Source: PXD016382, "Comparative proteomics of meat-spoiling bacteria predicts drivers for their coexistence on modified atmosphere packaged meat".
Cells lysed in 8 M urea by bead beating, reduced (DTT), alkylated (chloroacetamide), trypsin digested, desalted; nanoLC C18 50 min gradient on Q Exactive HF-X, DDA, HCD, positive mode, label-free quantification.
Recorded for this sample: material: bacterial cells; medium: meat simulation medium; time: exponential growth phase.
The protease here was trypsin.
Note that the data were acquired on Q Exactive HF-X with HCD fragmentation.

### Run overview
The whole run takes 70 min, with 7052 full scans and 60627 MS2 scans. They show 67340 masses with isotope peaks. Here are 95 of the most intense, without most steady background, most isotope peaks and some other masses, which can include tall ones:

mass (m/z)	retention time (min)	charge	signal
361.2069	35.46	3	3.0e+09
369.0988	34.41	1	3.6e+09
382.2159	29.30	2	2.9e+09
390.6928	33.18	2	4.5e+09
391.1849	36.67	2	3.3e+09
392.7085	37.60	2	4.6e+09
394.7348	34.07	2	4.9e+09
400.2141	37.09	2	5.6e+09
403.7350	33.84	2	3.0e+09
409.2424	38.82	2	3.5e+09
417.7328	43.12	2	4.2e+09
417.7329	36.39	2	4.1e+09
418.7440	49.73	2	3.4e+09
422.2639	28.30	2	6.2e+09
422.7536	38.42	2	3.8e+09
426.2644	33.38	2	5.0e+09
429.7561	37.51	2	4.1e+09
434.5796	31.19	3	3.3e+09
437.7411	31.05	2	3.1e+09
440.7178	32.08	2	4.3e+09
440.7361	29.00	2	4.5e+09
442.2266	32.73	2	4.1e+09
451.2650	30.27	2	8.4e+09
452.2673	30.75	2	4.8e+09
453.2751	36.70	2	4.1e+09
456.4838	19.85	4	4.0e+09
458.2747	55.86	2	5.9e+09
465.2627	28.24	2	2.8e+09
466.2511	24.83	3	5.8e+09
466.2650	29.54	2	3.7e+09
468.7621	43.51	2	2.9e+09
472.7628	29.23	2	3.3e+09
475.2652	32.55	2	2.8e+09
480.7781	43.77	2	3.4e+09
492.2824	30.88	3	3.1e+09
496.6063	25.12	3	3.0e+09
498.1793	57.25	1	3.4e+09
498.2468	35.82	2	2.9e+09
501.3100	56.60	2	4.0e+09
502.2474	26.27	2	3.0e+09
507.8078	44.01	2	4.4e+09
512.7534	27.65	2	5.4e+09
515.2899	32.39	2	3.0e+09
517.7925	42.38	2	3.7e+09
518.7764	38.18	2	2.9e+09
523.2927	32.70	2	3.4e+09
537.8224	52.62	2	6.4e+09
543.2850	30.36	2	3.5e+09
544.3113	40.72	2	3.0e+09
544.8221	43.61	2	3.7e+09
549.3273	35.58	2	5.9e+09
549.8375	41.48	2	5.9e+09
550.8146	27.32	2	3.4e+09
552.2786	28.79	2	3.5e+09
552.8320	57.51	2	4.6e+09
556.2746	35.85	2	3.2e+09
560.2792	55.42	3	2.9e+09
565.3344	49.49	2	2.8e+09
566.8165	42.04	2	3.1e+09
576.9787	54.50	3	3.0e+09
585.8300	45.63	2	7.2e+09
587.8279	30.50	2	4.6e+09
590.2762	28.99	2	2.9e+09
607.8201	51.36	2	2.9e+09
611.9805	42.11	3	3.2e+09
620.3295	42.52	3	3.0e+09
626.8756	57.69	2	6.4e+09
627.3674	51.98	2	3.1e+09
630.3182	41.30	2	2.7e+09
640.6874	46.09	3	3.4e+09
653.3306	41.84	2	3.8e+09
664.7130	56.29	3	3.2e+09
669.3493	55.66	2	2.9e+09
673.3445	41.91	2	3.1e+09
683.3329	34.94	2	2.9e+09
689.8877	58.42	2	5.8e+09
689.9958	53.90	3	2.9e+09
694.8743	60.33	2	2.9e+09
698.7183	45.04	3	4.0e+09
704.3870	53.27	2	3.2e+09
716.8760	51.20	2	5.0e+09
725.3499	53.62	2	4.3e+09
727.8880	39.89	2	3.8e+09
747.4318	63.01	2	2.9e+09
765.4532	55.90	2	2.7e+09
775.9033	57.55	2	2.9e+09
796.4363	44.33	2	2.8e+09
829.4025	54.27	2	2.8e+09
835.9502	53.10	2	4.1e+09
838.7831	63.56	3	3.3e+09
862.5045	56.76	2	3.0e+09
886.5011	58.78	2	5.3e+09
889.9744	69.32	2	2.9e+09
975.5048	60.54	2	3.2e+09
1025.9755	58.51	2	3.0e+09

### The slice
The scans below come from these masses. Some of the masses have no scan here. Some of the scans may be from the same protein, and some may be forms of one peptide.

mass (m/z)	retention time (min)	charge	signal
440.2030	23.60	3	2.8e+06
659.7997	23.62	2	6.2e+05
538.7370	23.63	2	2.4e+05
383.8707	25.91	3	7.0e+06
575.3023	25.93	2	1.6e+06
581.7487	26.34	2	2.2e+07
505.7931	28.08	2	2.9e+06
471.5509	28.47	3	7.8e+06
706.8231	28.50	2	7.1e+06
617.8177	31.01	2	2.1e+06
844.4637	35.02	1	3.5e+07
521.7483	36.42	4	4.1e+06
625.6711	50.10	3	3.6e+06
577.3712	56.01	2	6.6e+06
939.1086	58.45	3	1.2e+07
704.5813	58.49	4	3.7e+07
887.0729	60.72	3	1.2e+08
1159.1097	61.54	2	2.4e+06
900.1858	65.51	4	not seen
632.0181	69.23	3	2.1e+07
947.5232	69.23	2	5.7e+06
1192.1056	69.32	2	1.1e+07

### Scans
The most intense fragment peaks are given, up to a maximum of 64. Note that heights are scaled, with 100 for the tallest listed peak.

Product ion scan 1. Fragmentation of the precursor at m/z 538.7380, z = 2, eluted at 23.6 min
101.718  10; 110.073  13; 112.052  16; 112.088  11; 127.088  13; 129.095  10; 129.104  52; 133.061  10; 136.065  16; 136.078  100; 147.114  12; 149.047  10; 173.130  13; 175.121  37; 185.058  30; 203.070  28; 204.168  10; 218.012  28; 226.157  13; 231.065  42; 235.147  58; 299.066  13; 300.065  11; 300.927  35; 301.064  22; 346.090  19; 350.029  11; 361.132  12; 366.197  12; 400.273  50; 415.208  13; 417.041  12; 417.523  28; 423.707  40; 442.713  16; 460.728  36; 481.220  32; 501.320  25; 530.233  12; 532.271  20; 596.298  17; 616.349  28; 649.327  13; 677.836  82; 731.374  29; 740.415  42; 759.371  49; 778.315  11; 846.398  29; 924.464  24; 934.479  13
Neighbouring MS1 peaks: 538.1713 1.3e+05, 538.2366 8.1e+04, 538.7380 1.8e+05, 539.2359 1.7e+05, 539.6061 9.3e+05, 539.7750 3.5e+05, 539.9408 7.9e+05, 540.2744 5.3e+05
What each peak is:
ion	m/z
y1	175.12
y3	400.27
y4	501.32
y5	616.35
y6	731.37
y6++	366.20
y7	846.40
y7++	423.71
y8++	481.22
b2	231.07
b3	346.09
a2	203.07
imm R-NH3	112.09
Leading candidate: DDDDDTPKR, probability 99%

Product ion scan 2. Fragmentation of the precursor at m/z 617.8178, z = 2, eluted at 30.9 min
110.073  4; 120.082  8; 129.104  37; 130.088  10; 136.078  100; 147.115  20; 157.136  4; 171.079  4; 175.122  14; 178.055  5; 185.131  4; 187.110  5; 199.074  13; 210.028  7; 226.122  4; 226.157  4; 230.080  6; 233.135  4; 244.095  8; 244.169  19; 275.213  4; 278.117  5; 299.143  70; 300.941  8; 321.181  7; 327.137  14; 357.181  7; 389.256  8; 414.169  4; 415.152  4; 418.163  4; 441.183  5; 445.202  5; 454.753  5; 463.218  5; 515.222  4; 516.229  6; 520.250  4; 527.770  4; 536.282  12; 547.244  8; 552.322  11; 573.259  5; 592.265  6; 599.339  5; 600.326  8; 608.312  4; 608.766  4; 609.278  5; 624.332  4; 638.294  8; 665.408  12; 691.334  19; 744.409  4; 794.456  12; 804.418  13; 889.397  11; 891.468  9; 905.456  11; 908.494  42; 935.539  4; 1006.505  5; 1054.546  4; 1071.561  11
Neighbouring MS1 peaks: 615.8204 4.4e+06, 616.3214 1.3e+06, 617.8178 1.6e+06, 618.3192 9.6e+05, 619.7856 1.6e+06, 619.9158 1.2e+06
What each peak is:
ion	m/z
y1	147.12
y2	275.21
y3	389.26
y4	552.32
y5	665.41
y6	794.46
y7	908.49
y7++	454.75
y8	1071.56
y8++	536.28
b2	327.14
b3	441.18
y1-H2O	129.10
y1-NH3	130.09
y7-NH3	891.47
y8-NH3	1054.55
y8-NH3++	527.77
a2	299.14
int(NE)	244.10
int(YN)	278.12
int(NEL)	357.18
int(YNEL)	520.25
imm Y	136.08
Leading candidate: YYNELYNKK, probability 99%

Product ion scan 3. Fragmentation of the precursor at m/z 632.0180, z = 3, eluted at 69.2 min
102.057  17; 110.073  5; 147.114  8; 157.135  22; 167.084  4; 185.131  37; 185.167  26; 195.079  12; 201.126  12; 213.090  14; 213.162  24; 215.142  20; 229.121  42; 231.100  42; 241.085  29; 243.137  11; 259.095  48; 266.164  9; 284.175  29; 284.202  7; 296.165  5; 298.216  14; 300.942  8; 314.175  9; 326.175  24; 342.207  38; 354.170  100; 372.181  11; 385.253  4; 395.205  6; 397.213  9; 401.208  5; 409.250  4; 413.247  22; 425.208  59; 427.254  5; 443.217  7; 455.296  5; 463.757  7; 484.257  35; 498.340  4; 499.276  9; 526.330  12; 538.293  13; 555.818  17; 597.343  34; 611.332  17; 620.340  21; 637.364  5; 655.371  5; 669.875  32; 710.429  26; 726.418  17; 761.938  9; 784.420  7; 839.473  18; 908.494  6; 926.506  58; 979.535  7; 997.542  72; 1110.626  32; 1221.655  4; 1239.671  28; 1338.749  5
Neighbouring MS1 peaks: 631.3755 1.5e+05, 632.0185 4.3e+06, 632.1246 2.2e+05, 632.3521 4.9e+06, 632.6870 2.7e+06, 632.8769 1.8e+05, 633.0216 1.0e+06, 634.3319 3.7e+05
What each peak is:
ion	m/z
y1	147.11
y2	284.18
y4	484.26
y5	597.34
y6	710.43
y7	839.47
y8	926.51
y8++	463.76
y9	997.54
y9++	499.28
y10	1110.63
y10++	555.82
y11	1239.67
y11++	620.34
y12	1338.75
y12++	669.88
y13++	726.42
y14++	761.94
b2	259.10
b3	372.18
b4	443.22
b6	655.37
b7	784.42
y2-H2O	266.16
y3-H2O	395.21
y8-H2O	908.49
y9-H2O	979.54
y11-H2O	1221.66
y11-H2O++	611.33
b2-H2O	241.09
b3-H2O	354.17
b4-H2O	425.21
b5-H2O	538.29
b6-H2O	637.36
a1	102.06
a2	231.10
int(LA-CO)	157.14
int(LA)	185.13
int(LV-CO)	185.17
int(VE-CO)	201.13
int(LV)	213.16
int(EL-CO)	215.14
int(VE)	229.12
int(EL)	243.14
int(ALV)	284.20
int(ELA-H2O)	296.17
int(LAL)	298.22
int(ELA)	314.18
int(LVE)	342.21
int(EIAS)	401.21
int(ALVE)	413.25
imm H	110.07
Leading candidate: EELALVEIASEILAEHK, probability 99%

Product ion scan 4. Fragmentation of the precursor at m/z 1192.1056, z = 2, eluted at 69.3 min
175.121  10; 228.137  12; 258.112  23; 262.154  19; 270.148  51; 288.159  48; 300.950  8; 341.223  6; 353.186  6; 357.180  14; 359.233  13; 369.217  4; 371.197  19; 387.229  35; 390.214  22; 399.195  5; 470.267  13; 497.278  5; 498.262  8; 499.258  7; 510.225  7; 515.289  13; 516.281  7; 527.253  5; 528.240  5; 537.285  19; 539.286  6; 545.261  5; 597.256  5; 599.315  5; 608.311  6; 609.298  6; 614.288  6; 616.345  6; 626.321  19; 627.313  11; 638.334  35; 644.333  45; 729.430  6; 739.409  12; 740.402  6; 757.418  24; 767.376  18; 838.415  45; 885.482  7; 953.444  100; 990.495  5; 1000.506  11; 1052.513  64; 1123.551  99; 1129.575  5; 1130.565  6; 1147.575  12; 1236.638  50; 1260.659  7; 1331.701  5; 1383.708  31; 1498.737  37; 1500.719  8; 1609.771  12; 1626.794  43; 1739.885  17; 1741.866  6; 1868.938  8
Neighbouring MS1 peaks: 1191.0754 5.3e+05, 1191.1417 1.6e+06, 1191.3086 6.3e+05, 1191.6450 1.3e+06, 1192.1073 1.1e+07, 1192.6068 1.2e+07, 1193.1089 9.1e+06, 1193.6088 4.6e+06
What each peak is:
ion	m/z
y1	175.12
y2	262.15
y3	390.21
y4	537.29
y5	638.33
y6	767.38
y7	838.42
y8	953.44
y9	1052.51
y10	1123.55
y11	1236.64
y12	1383.71
y13	1498.74
y14	1626.79
y15	1739.89
y16	1868.94
b3	288.16
b4	387.23
b5	515.29
b6	644.33
b7	757.42
b8	885.48
b9	1000.51
b10	1147.58
b11	1260.66
b12	1331.70
y14-NH3	1609.77
b3-H2O	270.15
b4-H2O	369.22
b5-H2O	497.28
b5-NH3	498.26
b6-H2O	626.32
b6-NH3	627.31
b7-H2O	739.41
b10-H2O	1129.58
a4	359.23
int(VQ)	228.14
int(QE)	258.11
int(LVQ)	341.22
int(QEI-H2O)	353.19
int(VQE)	357.18
int(QEI)	371.20
int(LVQE)	470.27
int(QEIQ)	499.26
Leading candidate: SSLVQEIQDFLAVDAETFQSR, probability 99%

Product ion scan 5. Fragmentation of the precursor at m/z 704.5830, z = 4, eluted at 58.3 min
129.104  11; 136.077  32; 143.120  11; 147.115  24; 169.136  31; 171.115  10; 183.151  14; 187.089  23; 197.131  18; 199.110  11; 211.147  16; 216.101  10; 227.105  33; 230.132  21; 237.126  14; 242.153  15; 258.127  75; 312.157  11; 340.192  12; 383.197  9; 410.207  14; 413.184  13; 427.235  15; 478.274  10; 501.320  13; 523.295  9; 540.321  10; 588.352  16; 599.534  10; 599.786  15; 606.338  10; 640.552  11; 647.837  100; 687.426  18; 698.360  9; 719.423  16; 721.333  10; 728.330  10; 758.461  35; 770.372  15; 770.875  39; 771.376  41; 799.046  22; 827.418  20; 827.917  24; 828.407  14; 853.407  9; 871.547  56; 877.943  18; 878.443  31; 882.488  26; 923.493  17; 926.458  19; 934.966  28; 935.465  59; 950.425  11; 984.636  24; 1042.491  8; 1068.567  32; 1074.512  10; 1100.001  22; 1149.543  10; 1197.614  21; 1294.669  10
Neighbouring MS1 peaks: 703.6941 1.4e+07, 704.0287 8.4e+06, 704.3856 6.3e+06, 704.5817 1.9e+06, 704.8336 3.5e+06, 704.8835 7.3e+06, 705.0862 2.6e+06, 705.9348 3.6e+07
What each peak is:
ion	m/z
y4	501.32
y12++	728.33
y16++	950.43
y18++	1042.49
y19++	1100.00
y20++	1149.54
y21+++	799.05
y21++++	599.53
y22+++	853.41
b2	258.13
a2	230.13
imm Y	136.08
y21++++ M+1	599.79
Leading candidate: AWYPVDAIDESIHEIDDDDDTPKR, probability 90%
Further peaks fit a co-eluting peptide: IPEWYIQSMLK (2+, m/z 704.38): y1 147.12, b2 211.15, b3 340.19, y4 478.27, y5 606.34, y6 719.42, y7 882.49, y8 1068.57, y9 1197.61, y10 1294.67

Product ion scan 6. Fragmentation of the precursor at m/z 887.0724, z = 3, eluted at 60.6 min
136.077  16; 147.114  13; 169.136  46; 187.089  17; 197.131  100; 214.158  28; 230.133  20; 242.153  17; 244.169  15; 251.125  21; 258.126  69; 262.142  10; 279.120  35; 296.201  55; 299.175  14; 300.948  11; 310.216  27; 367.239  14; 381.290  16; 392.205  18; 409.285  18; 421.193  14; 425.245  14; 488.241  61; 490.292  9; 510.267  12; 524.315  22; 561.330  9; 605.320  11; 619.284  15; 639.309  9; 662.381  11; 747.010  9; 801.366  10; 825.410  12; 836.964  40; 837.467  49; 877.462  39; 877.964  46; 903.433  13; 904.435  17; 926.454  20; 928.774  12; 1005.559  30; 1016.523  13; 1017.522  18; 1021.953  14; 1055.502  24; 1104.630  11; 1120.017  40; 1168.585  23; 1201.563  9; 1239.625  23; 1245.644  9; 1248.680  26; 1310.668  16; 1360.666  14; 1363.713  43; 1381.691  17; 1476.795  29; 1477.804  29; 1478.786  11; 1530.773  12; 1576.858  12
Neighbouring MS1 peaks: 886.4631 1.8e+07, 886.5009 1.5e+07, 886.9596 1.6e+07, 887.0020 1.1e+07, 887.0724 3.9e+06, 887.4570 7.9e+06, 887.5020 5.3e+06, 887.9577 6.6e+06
Compared with scan 5, this peptide measures about 156.11 Da lighter. The peaks in common include that scan's b2. Moved by the same mass, divided by the ion's charge: that scan's y19++ to 1021.95 (y18++ here), y21+++ to 747.01 (y20+++ here), y22+++ to 801.37 (y21+++ here).
What each peak is:
ion	m/z
y1	147.11
y2	244.17
y18++	1021.95
y20++	1120.02
y20+++	747.01
y21+++	801.37
b2	258.13
b3	421.19
b12	1360.67
a2	230.13
imm Y	136.08
Leading candidate: AWYPVDAIDESIHEIDDDDDTPK, probability 90%
Further peaks fit a co-eluting peptide: VPVIDGSVTELTATLEK (2+, m/z 886.50): b2 197.13, b3 296.20, b4 409.29, y4 490.29, b5 524.32, y5 561.33, y6 662.38, y9 1005.56, y10 1104.63, y12 1248.68, y13 1363.71, y14 1476.80

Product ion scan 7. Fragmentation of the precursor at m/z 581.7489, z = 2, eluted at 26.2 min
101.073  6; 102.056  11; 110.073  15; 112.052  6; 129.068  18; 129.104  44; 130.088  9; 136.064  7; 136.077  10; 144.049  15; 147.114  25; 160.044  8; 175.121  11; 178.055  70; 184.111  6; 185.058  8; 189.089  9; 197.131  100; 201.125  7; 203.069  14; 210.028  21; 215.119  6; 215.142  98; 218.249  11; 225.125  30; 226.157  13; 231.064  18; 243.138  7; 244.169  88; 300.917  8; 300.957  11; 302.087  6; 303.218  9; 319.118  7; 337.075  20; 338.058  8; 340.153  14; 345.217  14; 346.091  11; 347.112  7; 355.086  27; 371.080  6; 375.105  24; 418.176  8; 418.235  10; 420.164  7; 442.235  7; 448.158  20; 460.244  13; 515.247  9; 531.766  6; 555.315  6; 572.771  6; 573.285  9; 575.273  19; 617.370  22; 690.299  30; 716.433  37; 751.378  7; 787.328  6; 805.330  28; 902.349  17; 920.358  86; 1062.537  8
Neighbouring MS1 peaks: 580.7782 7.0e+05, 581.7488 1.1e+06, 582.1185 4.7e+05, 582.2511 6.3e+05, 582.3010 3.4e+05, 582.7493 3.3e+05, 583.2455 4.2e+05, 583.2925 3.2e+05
What each peak is:
ion	m/z
y1	147.11
y2	244.17
y3	345.22
y4	460.24
y5	575.27
y6	690.30
y7	805.33
y8	920.36
b2	243.14
y1-H2O	129.10
y1-NH3	130.09
y2-H2O	226.16
y4-H2O	442.24
y8-H2O	902.35
b2-H2O	225.13
b3-H2O	340.15
a1	102.06
a2	215.14
int(DD-CO)	203.07
int(DD)	231.06
int(DDD)	346.09
Leading candidate: EIDDDDDTPK, probability 99%

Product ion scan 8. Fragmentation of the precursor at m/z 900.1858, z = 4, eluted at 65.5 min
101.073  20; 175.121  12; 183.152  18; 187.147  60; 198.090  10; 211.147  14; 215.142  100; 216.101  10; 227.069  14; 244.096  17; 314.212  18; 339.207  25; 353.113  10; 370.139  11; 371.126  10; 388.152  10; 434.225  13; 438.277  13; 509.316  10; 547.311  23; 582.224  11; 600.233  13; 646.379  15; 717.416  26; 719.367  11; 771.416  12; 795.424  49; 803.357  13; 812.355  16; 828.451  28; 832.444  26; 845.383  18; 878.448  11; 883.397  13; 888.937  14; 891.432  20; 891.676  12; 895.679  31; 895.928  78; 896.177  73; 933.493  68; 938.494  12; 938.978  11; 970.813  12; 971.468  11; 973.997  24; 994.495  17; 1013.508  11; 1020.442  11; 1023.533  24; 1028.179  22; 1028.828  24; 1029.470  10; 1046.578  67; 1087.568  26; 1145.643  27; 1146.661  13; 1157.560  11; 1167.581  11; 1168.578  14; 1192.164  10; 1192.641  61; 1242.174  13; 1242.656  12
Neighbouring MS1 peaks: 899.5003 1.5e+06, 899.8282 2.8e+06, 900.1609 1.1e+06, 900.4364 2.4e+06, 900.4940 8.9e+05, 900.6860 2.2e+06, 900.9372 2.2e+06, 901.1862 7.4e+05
What each peak is: no assignments
Leading candidate: unidentified

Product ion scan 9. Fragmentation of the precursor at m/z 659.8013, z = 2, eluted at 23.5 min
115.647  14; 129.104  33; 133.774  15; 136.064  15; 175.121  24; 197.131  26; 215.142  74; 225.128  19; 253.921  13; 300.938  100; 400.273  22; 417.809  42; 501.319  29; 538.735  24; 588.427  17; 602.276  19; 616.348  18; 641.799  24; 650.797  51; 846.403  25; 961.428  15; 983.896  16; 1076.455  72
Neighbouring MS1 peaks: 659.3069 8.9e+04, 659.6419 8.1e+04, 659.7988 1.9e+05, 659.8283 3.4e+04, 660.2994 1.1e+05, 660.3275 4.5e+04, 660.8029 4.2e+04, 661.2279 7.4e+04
Compared with scan 7, this peptide measures about 156.10 Da heavier. Shifted by that mass: that scan's y2 to 400.27 (y3 here), y3 to 501.32 (y4 here), y4 to 616.35 (y5 here), y6 to 846.40 (y7 here), y7 to 961.43 (y8 here).
What each peak is:
ion	m/z
y1	175.12
y3	400.27
y4	501.32
y5	616.35
y7	846.40
y8	961.43
y9	1076.46
y9++	538.74
b2-H2O	225.13
a2	215.14
precursor-H2O++	650.80
Leading candidate: EIDDDDDTPKR, probability 99%

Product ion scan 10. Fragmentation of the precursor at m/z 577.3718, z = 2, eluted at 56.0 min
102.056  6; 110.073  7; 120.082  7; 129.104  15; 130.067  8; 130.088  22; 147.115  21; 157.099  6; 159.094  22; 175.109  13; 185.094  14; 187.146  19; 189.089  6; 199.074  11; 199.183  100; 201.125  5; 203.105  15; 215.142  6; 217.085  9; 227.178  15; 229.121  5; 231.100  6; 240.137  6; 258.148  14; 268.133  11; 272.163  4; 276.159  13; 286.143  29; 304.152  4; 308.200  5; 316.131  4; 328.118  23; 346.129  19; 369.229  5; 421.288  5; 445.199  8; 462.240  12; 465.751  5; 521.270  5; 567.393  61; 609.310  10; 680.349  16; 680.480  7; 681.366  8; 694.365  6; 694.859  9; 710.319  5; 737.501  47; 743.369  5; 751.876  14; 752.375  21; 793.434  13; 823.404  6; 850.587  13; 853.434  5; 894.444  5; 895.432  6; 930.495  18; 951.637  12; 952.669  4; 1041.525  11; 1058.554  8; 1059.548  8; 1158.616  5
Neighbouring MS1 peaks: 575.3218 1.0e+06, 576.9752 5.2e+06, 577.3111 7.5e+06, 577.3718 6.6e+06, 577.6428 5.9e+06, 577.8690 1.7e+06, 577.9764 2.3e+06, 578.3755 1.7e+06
What each peak is:
ion	m/z
y1	147.12
y5	567.39
y6	680.48
y7	737.50
y8	850.59
y9	951.64
b2	203.11
b3	304.15
y1-H2O	129.10
y1-NH3	130.09
b2-H2O	185.09
b3-H2O	286.14
a2	175.11
a3	276.16
int(TIG)	272.16
int(LPP)	308.20
int(LPPI)	421.29
Leading candidate: TTTIGLPPILK, probability 99%
Further peaks fit a co-eluting peptide: LIDTEVQHLAFWEK (3+, m/z 576.98): b2 227.18, y3 462.24, y4 609.31, y5 680.35, y6 793.43, y7 930.50, y8 1058.55

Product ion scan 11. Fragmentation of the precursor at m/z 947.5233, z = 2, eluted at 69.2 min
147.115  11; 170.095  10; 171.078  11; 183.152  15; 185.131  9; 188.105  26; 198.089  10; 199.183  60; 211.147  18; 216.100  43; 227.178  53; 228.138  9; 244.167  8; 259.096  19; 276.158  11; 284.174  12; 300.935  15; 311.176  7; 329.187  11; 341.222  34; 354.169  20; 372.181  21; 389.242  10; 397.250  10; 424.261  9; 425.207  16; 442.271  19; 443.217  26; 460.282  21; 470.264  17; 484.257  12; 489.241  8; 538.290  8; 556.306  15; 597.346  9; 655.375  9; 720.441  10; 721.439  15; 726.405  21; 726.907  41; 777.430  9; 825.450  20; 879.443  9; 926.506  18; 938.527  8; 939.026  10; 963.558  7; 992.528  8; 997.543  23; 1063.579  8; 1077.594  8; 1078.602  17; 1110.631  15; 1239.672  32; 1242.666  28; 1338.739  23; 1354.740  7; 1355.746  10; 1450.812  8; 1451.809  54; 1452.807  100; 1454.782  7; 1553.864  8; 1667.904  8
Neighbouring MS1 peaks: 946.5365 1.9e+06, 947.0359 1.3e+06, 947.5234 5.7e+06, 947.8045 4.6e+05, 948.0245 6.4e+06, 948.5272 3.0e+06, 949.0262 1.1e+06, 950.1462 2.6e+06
Same neutral mass as scan 3, at another charge and at about the same time. The peaks in common include that scan's y2, y4, y5, y8, y9, y10, y11 and y12.
What each peak is:
ion	m/z
y1	147.12
y2	284.17
y4	484.26
y5	597.35
y8	926.51
y9	997.54
y10	1110.63
y11	1239.67
y12	1338.74
y13	1451.81
b2	259.10
b3	372.18
b4	443.22
b5	556.31
b6	655.38
b3-H2O	354.17
b4-H2O	425.21
b5-H2O	538.29
precursor-H2O++	938.53
precursor-H2O++ M+1	939.03
Leading candidate: EELALVEIASEILAEHK, probability 99%
Further peaks fit a co-eluting peptide: LLNTPLYDEIFIALEK (2+, m/z 946.54): b2 227.18, y2 276.16, b3 341.22, y3 389.24, b4 442.27, y4 460.28, y6 720.44, y9 1077.59

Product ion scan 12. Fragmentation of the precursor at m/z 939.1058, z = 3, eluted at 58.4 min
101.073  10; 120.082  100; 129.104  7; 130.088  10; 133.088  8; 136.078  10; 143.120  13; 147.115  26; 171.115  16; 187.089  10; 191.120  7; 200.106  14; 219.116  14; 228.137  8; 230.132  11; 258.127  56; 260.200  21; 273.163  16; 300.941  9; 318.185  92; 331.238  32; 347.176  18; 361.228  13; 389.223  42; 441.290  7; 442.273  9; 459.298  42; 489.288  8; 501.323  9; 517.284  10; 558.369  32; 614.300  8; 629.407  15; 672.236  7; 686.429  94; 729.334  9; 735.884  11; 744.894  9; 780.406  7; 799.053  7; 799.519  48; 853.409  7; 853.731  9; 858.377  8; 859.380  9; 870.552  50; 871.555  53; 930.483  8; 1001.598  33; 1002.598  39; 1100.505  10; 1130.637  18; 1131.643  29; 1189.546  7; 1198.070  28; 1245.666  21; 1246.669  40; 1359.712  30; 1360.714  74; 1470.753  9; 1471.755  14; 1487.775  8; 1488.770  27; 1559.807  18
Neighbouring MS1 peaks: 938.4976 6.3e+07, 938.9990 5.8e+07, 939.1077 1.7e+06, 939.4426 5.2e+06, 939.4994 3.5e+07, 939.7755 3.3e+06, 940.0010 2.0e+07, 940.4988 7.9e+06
What each peak is:
ion	m/z
y4	501.32
y10	1189.55
y21++	1198.07
b2	258.13
a2	230.13
imm Y	136.08
Leading candidate: AWYPVDAIDESIHEIDDDDDTPKR, probability 60%

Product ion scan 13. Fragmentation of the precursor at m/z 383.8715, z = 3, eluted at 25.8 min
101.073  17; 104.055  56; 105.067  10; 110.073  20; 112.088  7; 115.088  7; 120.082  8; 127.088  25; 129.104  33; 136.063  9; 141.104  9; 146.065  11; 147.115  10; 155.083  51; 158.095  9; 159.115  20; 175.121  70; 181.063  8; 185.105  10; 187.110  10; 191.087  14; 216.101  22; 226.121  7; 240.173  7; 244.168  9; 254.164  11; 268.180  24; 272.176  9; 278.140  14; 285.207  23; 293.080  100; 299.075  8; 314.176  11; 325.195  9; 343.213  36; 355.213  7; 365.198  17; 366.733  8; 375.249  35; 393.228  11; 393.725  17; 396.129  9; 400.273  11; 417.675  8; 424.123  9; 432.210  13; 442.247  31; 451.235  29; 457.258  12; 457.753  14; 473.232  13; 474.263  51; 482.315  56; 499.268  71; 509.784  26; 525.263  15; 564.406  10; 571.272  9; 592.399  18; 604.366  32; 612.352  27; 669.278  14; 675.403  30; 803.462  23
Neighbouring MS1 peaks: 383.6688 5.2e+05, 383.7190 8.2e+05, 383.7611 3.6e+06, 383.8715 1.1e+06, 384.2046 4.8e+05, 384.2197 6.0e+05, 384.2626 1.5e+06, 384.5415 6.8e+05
What each peak is:
ion	m/z
y1	147.12
y2	244.17
y3	400.27
y5	604.37
y6	675.40
y7	803.46
y9++	509.78
y1-H2O	129.10
y7-NH3++	393.73
y8-NH3++	457.75
a2	191.09
imm Q	101.07
imm M	104.06
imm R-NH3	112.09
imm F	120.08
Leading candidate: MSQQAGFRPK, probability 99%

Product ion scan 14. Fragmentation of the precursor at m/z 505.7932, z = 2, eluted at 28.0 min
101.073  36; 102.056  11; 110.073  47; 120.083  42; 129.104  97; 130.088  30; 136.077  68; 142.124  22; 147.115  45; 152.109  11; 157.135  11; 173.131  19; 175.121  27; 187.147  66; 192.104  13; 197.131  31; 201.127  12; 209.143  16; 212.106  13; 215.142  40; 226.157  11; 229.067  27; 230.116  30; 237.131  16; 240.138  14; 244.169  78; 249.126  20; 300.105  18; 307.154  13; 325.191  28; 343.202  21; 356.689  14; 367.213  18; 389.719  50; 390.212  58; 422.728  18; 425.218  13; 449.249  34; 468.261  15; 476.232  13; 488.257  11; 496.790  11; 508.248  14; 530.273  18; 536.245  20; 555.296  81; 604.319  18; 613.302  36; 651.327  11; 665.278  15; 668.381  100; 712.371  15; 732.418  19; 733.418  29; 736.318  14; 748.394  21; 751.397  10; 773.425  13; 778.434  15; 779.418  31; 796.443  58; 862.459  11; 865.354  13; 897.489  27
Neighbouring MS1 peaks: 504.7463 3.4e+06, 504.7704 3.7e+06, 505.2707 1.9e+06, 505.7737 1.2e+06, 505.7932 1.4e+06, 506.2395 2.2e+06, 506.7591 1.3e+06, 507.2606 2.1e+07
What each peak is:
ion	m/z
y1	147.12
y2	244.17
y4	468.26
y5	555.30
y6	668.38
y7	796.44
y8	897.49
y8++	449.25
b2	215.14
b3	343.20
y1-H2O	129.10
y1-NH3	130.09
y2-H2O	226.16
y7-H2O	778.43
y7-NH3	779.42
y7-H2O++	389.72
y7-NH3++	390.21
b2-H2O	197.13
b3-H2O	325.19
a2	187.15
precursor-H2O++	496.79
int(LS-CO)	173.13
int(LS)	201.13
int(TQ-H2O)	212.11
int(TQ)	230.12
int(LSSH)	425.22
imm Q	101.07
imm H	110.07
Leading candidate: LTQLSSHPK, probability 99%

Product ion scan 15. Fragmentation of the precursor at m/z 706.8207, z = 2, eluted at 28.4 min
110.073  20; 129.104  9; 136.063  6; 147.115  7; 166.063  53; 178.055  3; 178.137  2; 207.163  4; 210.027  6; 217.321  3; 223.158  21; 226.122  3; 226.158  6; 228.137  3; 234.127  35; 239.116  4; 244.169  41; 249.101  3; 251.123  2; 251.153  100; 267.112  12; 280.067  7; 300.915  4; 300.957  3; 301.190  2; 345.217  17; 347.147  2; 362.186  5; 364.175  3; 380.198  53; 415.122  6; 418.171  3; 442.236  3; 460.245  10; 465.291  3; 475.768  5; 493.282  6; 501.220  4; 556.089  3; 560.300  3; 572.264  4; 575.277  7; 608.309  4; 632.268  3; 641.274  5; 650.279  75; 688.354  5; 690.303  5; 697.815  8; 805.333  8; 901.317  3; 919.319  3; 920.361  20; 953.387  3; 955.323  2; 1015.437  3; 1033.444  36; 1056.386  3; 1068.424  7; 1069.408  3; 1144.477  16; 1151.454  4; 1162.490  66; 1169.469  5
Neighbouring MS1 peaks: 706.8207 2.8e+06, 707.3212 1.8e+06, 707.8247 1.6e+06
Relative to scan 7, this peptide measures about 250.14 Da heavier. Recurring here: that scan's y1, y2, y3, y4, y5, y6, y7 and y8. Moved by the same mass: scan 7's b2 to 493.28 (b4 here).
What each peak is:
ion	m/z
y1	147.12
y2	244.17
y3	345.22
y4	460.25
y5	575.28
y6	690.30
y7	805.33
y8	920.36
y9	1033.44
y10	1162.49
y11++	650.28
b2	251.15
b3	380.20
b4	493.28
b5	608.31
b9	1068.42
b10	1169.47
y1-H2O	129.10
y2-H2O	226.16
y4-H2O	442.24
y9-H2O	1015.44
y10-H2O	1144.48
y11-H2O++	641.27
b3-H2O	362.19
b10-H2O	1151.45
a2	223.16
a4	465.29
precursor-H2O++	697.82
int(HE-CO)	239.12
int(HE-H2O)	249.10
int(HE)	267.11
imm H	110.07
Leading candidate: IHEIDDDDDTPK, probability 99%

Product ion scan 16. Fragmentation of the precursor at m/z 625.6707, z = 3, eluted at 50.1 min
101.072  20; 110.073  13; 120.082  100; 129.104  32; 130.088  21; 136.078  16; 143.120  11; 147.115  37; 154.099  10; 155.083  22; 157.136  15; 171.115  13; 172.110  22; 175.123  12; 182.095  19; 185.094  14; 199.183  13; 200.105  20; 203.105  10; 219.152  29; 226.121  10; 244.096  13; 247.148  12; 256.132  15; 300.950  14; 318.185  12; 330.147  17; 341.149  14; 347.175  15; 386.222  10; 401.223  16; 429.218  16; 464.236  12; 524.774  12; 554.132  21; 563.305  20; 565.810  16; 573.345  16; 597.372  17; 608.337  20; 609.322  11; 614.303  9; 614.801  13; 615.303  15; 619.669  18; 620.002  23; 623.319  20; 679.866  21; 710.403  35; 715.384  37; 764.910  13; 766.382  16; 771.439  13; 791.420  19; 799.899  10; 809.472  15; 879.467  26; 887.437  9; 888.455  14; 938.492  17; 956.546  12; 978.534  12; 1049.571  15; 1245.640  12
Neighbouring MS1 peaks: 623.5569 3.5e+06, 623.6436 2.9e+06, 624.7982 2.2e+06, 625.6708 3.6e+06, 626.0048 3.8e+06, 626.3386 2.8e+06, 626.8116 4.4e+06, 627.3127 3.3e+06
What each peak is:
ion	m/z
y1	147.12
y5	573.35
y6	710.40
y7	809.47
y8	956.55
y10++	565.81
y11	1245.64
y11++	623.32
y12++	679.87
y13++	715.38
b2	200.11
b3	347.18
y1-H2O	129.10
y1-NH3	130.09
b2-H2O	182.10
b3-NH3	330.15
b4-NH3	429.22
b15-NH3++	799.90
a1	101.07
a2	172.11
precursor-H2O+++	619.67
int(VA-CO)	143.12
int(VA)	171.12
int(FV-CO)	219.15
int(FV)	247.15
int(AFV)	318.19
imm H	110.07
imm F	120.08
precursor-H2O+++ M+1	620.00
Leading candidate: QAFVALDSSFVHNQAIK, probability 99%

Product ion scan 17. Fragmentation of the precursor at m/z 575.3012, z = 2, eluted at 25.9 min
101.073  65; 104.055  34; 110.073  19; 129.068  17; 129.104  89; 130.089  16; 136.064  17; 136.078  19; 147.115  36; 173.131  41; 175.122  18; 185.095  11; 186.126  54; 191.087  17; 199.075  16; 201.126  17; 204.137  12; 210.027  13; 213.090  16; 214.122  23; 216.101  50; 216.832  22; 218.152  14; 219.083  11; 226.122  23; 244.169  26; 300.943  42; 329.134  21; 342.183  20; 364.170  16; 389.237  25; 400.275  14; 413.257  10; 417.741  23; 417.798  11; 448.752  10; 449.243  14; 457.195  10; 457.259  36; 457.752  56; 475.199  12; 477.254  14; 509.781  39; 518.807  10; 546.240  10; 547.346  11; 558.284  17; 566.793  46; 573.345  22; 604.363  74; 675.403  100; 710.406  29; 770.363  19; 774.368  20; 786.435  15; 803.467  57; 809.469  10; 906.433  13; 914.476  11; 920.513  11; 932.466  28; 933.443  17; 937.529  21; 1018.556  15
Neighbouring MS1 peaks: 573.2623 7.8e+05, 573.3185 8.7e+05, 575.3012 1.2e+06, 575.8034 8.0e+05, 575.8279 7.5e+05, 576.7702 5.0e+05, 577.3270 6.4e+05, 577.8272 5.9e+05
Same neutral mass as scan 13, at another charge and at about the same time. The peaks in common include scan 13's y1, y2, y3, y5, y6, y7 and y9++.
What each peak is:
ion	m/z
y1	147.12
y2	244.17
y3	400.28
y4	547.35
y5	604.36
y6	675.40
y7	803.47
y9	1018.56
y9++	509.78
b2	219.08
b4	475.20
b5	546.24
b8	906.43
y1-H2O	129.10
y1-NH3	130.09
y7-NH3	786.44
y8-NH3++	457.75
b3-H2O	329.13
b4-H2O	457.20
a2	191.09
precursor-NH3++	566.79
imm Q	101.07
imm M	104.06
Leading candidate: MSQQAGFRPK, probability 99%

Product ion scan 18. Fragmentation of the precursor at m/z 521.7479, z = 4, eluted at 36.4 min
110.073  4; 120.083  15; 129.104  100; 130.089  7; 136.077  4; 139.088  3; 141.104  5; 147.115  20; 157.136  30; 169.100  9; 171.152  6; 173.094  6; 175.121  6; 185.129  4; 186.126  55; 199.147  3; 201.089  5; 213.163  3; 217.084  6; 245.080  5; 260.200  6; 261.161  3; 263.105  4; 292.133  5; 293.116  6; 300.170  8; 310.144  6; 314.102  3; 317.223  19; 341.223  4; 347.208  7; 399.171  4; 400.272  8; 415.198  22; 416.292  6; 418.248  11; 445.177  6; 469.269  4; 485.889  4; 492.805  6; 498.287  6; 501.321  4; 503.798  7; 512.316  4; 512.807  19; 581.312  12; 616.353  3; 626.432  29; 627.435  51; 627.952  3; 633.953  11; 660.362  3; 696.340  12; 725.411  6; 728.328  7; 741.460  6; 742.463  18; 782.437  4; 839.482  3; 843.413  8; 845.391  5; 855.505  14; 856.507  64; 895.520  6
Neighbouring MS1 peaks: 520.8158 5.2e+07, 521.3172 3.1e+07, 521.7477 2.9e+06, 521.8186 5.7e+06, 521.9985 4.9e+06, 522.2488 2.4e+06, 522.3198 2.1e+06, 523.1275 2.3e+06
Relative to scan 9, this peptide measures about 765.37 Da heavier. Recurring here: that scan's y1, y3, y4 and y5.
What each peak is:
ion	m/z
y1	175.12
y3	400.27
y4	501.32
y5	616.35
y12++	728.33
y12+++	485.89
y16+++	633.95
b2	185.13
y7-NH3++	415.20
a2	157.14
imm H	110.07
Leading candidate: AIDESIHEIDDDDDTPKR, probability 65%

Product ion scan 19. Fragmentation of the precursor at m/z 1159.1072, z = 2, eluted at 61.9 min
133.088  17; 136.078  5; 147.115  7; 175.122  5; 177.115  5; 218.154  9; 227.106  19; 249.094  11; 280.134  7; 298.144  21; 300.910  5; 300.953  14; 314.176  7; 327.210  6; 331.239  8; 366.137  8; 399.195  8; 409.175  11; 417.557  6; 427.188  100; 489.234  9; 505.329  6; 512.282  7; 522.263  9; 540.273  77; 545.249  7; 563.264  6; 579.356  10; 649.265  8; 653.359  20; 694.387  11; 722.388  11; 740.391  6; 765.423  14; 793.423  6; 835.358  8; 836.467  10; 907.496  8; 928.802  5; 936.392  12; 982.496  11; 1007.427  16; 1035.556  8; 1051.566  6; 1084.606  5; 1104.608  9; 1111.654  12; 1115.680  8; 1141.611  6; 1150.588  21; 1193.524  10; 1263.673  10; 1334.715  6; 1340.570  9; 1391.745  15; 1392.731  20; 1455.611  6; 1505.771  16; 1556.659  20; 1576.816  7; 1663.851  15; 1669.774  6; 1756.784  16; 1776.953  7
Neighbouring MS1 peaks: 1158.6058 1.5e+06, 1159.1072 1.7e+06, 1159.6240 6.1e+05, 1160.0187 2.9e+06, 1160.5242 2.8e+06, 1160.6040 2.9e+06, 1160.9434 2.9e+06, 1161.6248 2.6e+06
What each peak is: no assignments
Leading candidate: unknown

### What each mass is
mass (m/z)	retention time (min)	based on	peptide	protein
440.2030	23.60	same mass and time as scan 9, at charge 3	EIDDDDDTPKR	rpoE
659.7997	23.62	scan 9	EIDDDDDTPKR	rpoE
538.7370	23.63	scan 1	DDDDDTPKR	rpoE
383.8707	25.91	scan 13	MSQQAGFRPK	LysR family transcriptional regulator (A0AB35G0J4)
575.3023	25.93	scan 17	MSQQAGFRPK	LysR family transcriptional regulator (A0AB35G0J4)
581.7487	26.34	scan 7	EIDDDDDTPK	rpoE
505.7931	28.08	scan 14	LTQLSSHPK	rpoE
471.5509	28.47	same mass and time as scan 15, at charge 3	IHEIDDDDDTPK	rpoE
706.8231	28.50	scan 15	IHEIDDDDDTPK	rpoE
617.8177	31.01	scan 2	YYNELYNKK	LysR family transcriptional regulator (A0AB35G0J4)
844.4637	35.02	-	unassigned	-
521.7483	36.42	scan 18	AIDESIHEIDDDDDTPKR (uncertain)	rpoE, if the peptide is right
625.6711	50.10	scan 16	QAFVALDSSFVHNQAIK	LysR family transcriptional regulator (A0AB35G0J4)
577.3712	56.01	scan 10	TTTIGLPPILK	LysR family transcriptional regulator (A0AB35G0J4)
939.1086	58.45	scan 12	AWYPVDAIDESIHEIDDDDDTPKR (uncertain)	rpoE, if the peptide is right
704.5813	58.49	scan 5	AWYPVDAIDESIHEIDDDDDTPKR	rpoE
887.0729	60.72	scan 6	AWYPVDAIDESIHEIDDDDDTPK	rpoE
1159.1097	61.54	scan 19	unassigned	-
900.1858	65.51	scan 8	unassigned	-
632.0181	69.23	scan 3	EELALVEIASEILAEHK	rpoE
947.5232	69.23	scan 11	EELALVEIASEILAEHK	rpoE
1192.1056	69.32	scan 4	SSLVQEIQDFLAVDAETFQSR	rpoE

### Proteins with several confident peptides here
- Scans 1, 3, 4, 5, 6, 7, 9, 11, 14 and 15: 9 peptides of Probable DNA-directed RNA polymerase subunit delta (rpoE, A0AB35G128). These scans cover residues 3-28, 34-54 and 80-103 of its 193 residues. Scans 12 and 18 may belong here too.
- Scans 2, 10, 13, 16 and 17: 4 peptides of LysR family transcriptional regulator (KII88_06135, A0AB35G0J4). These scans cover residues 8-16, 91-101, 193-209 and 211-220 of its 293 residues.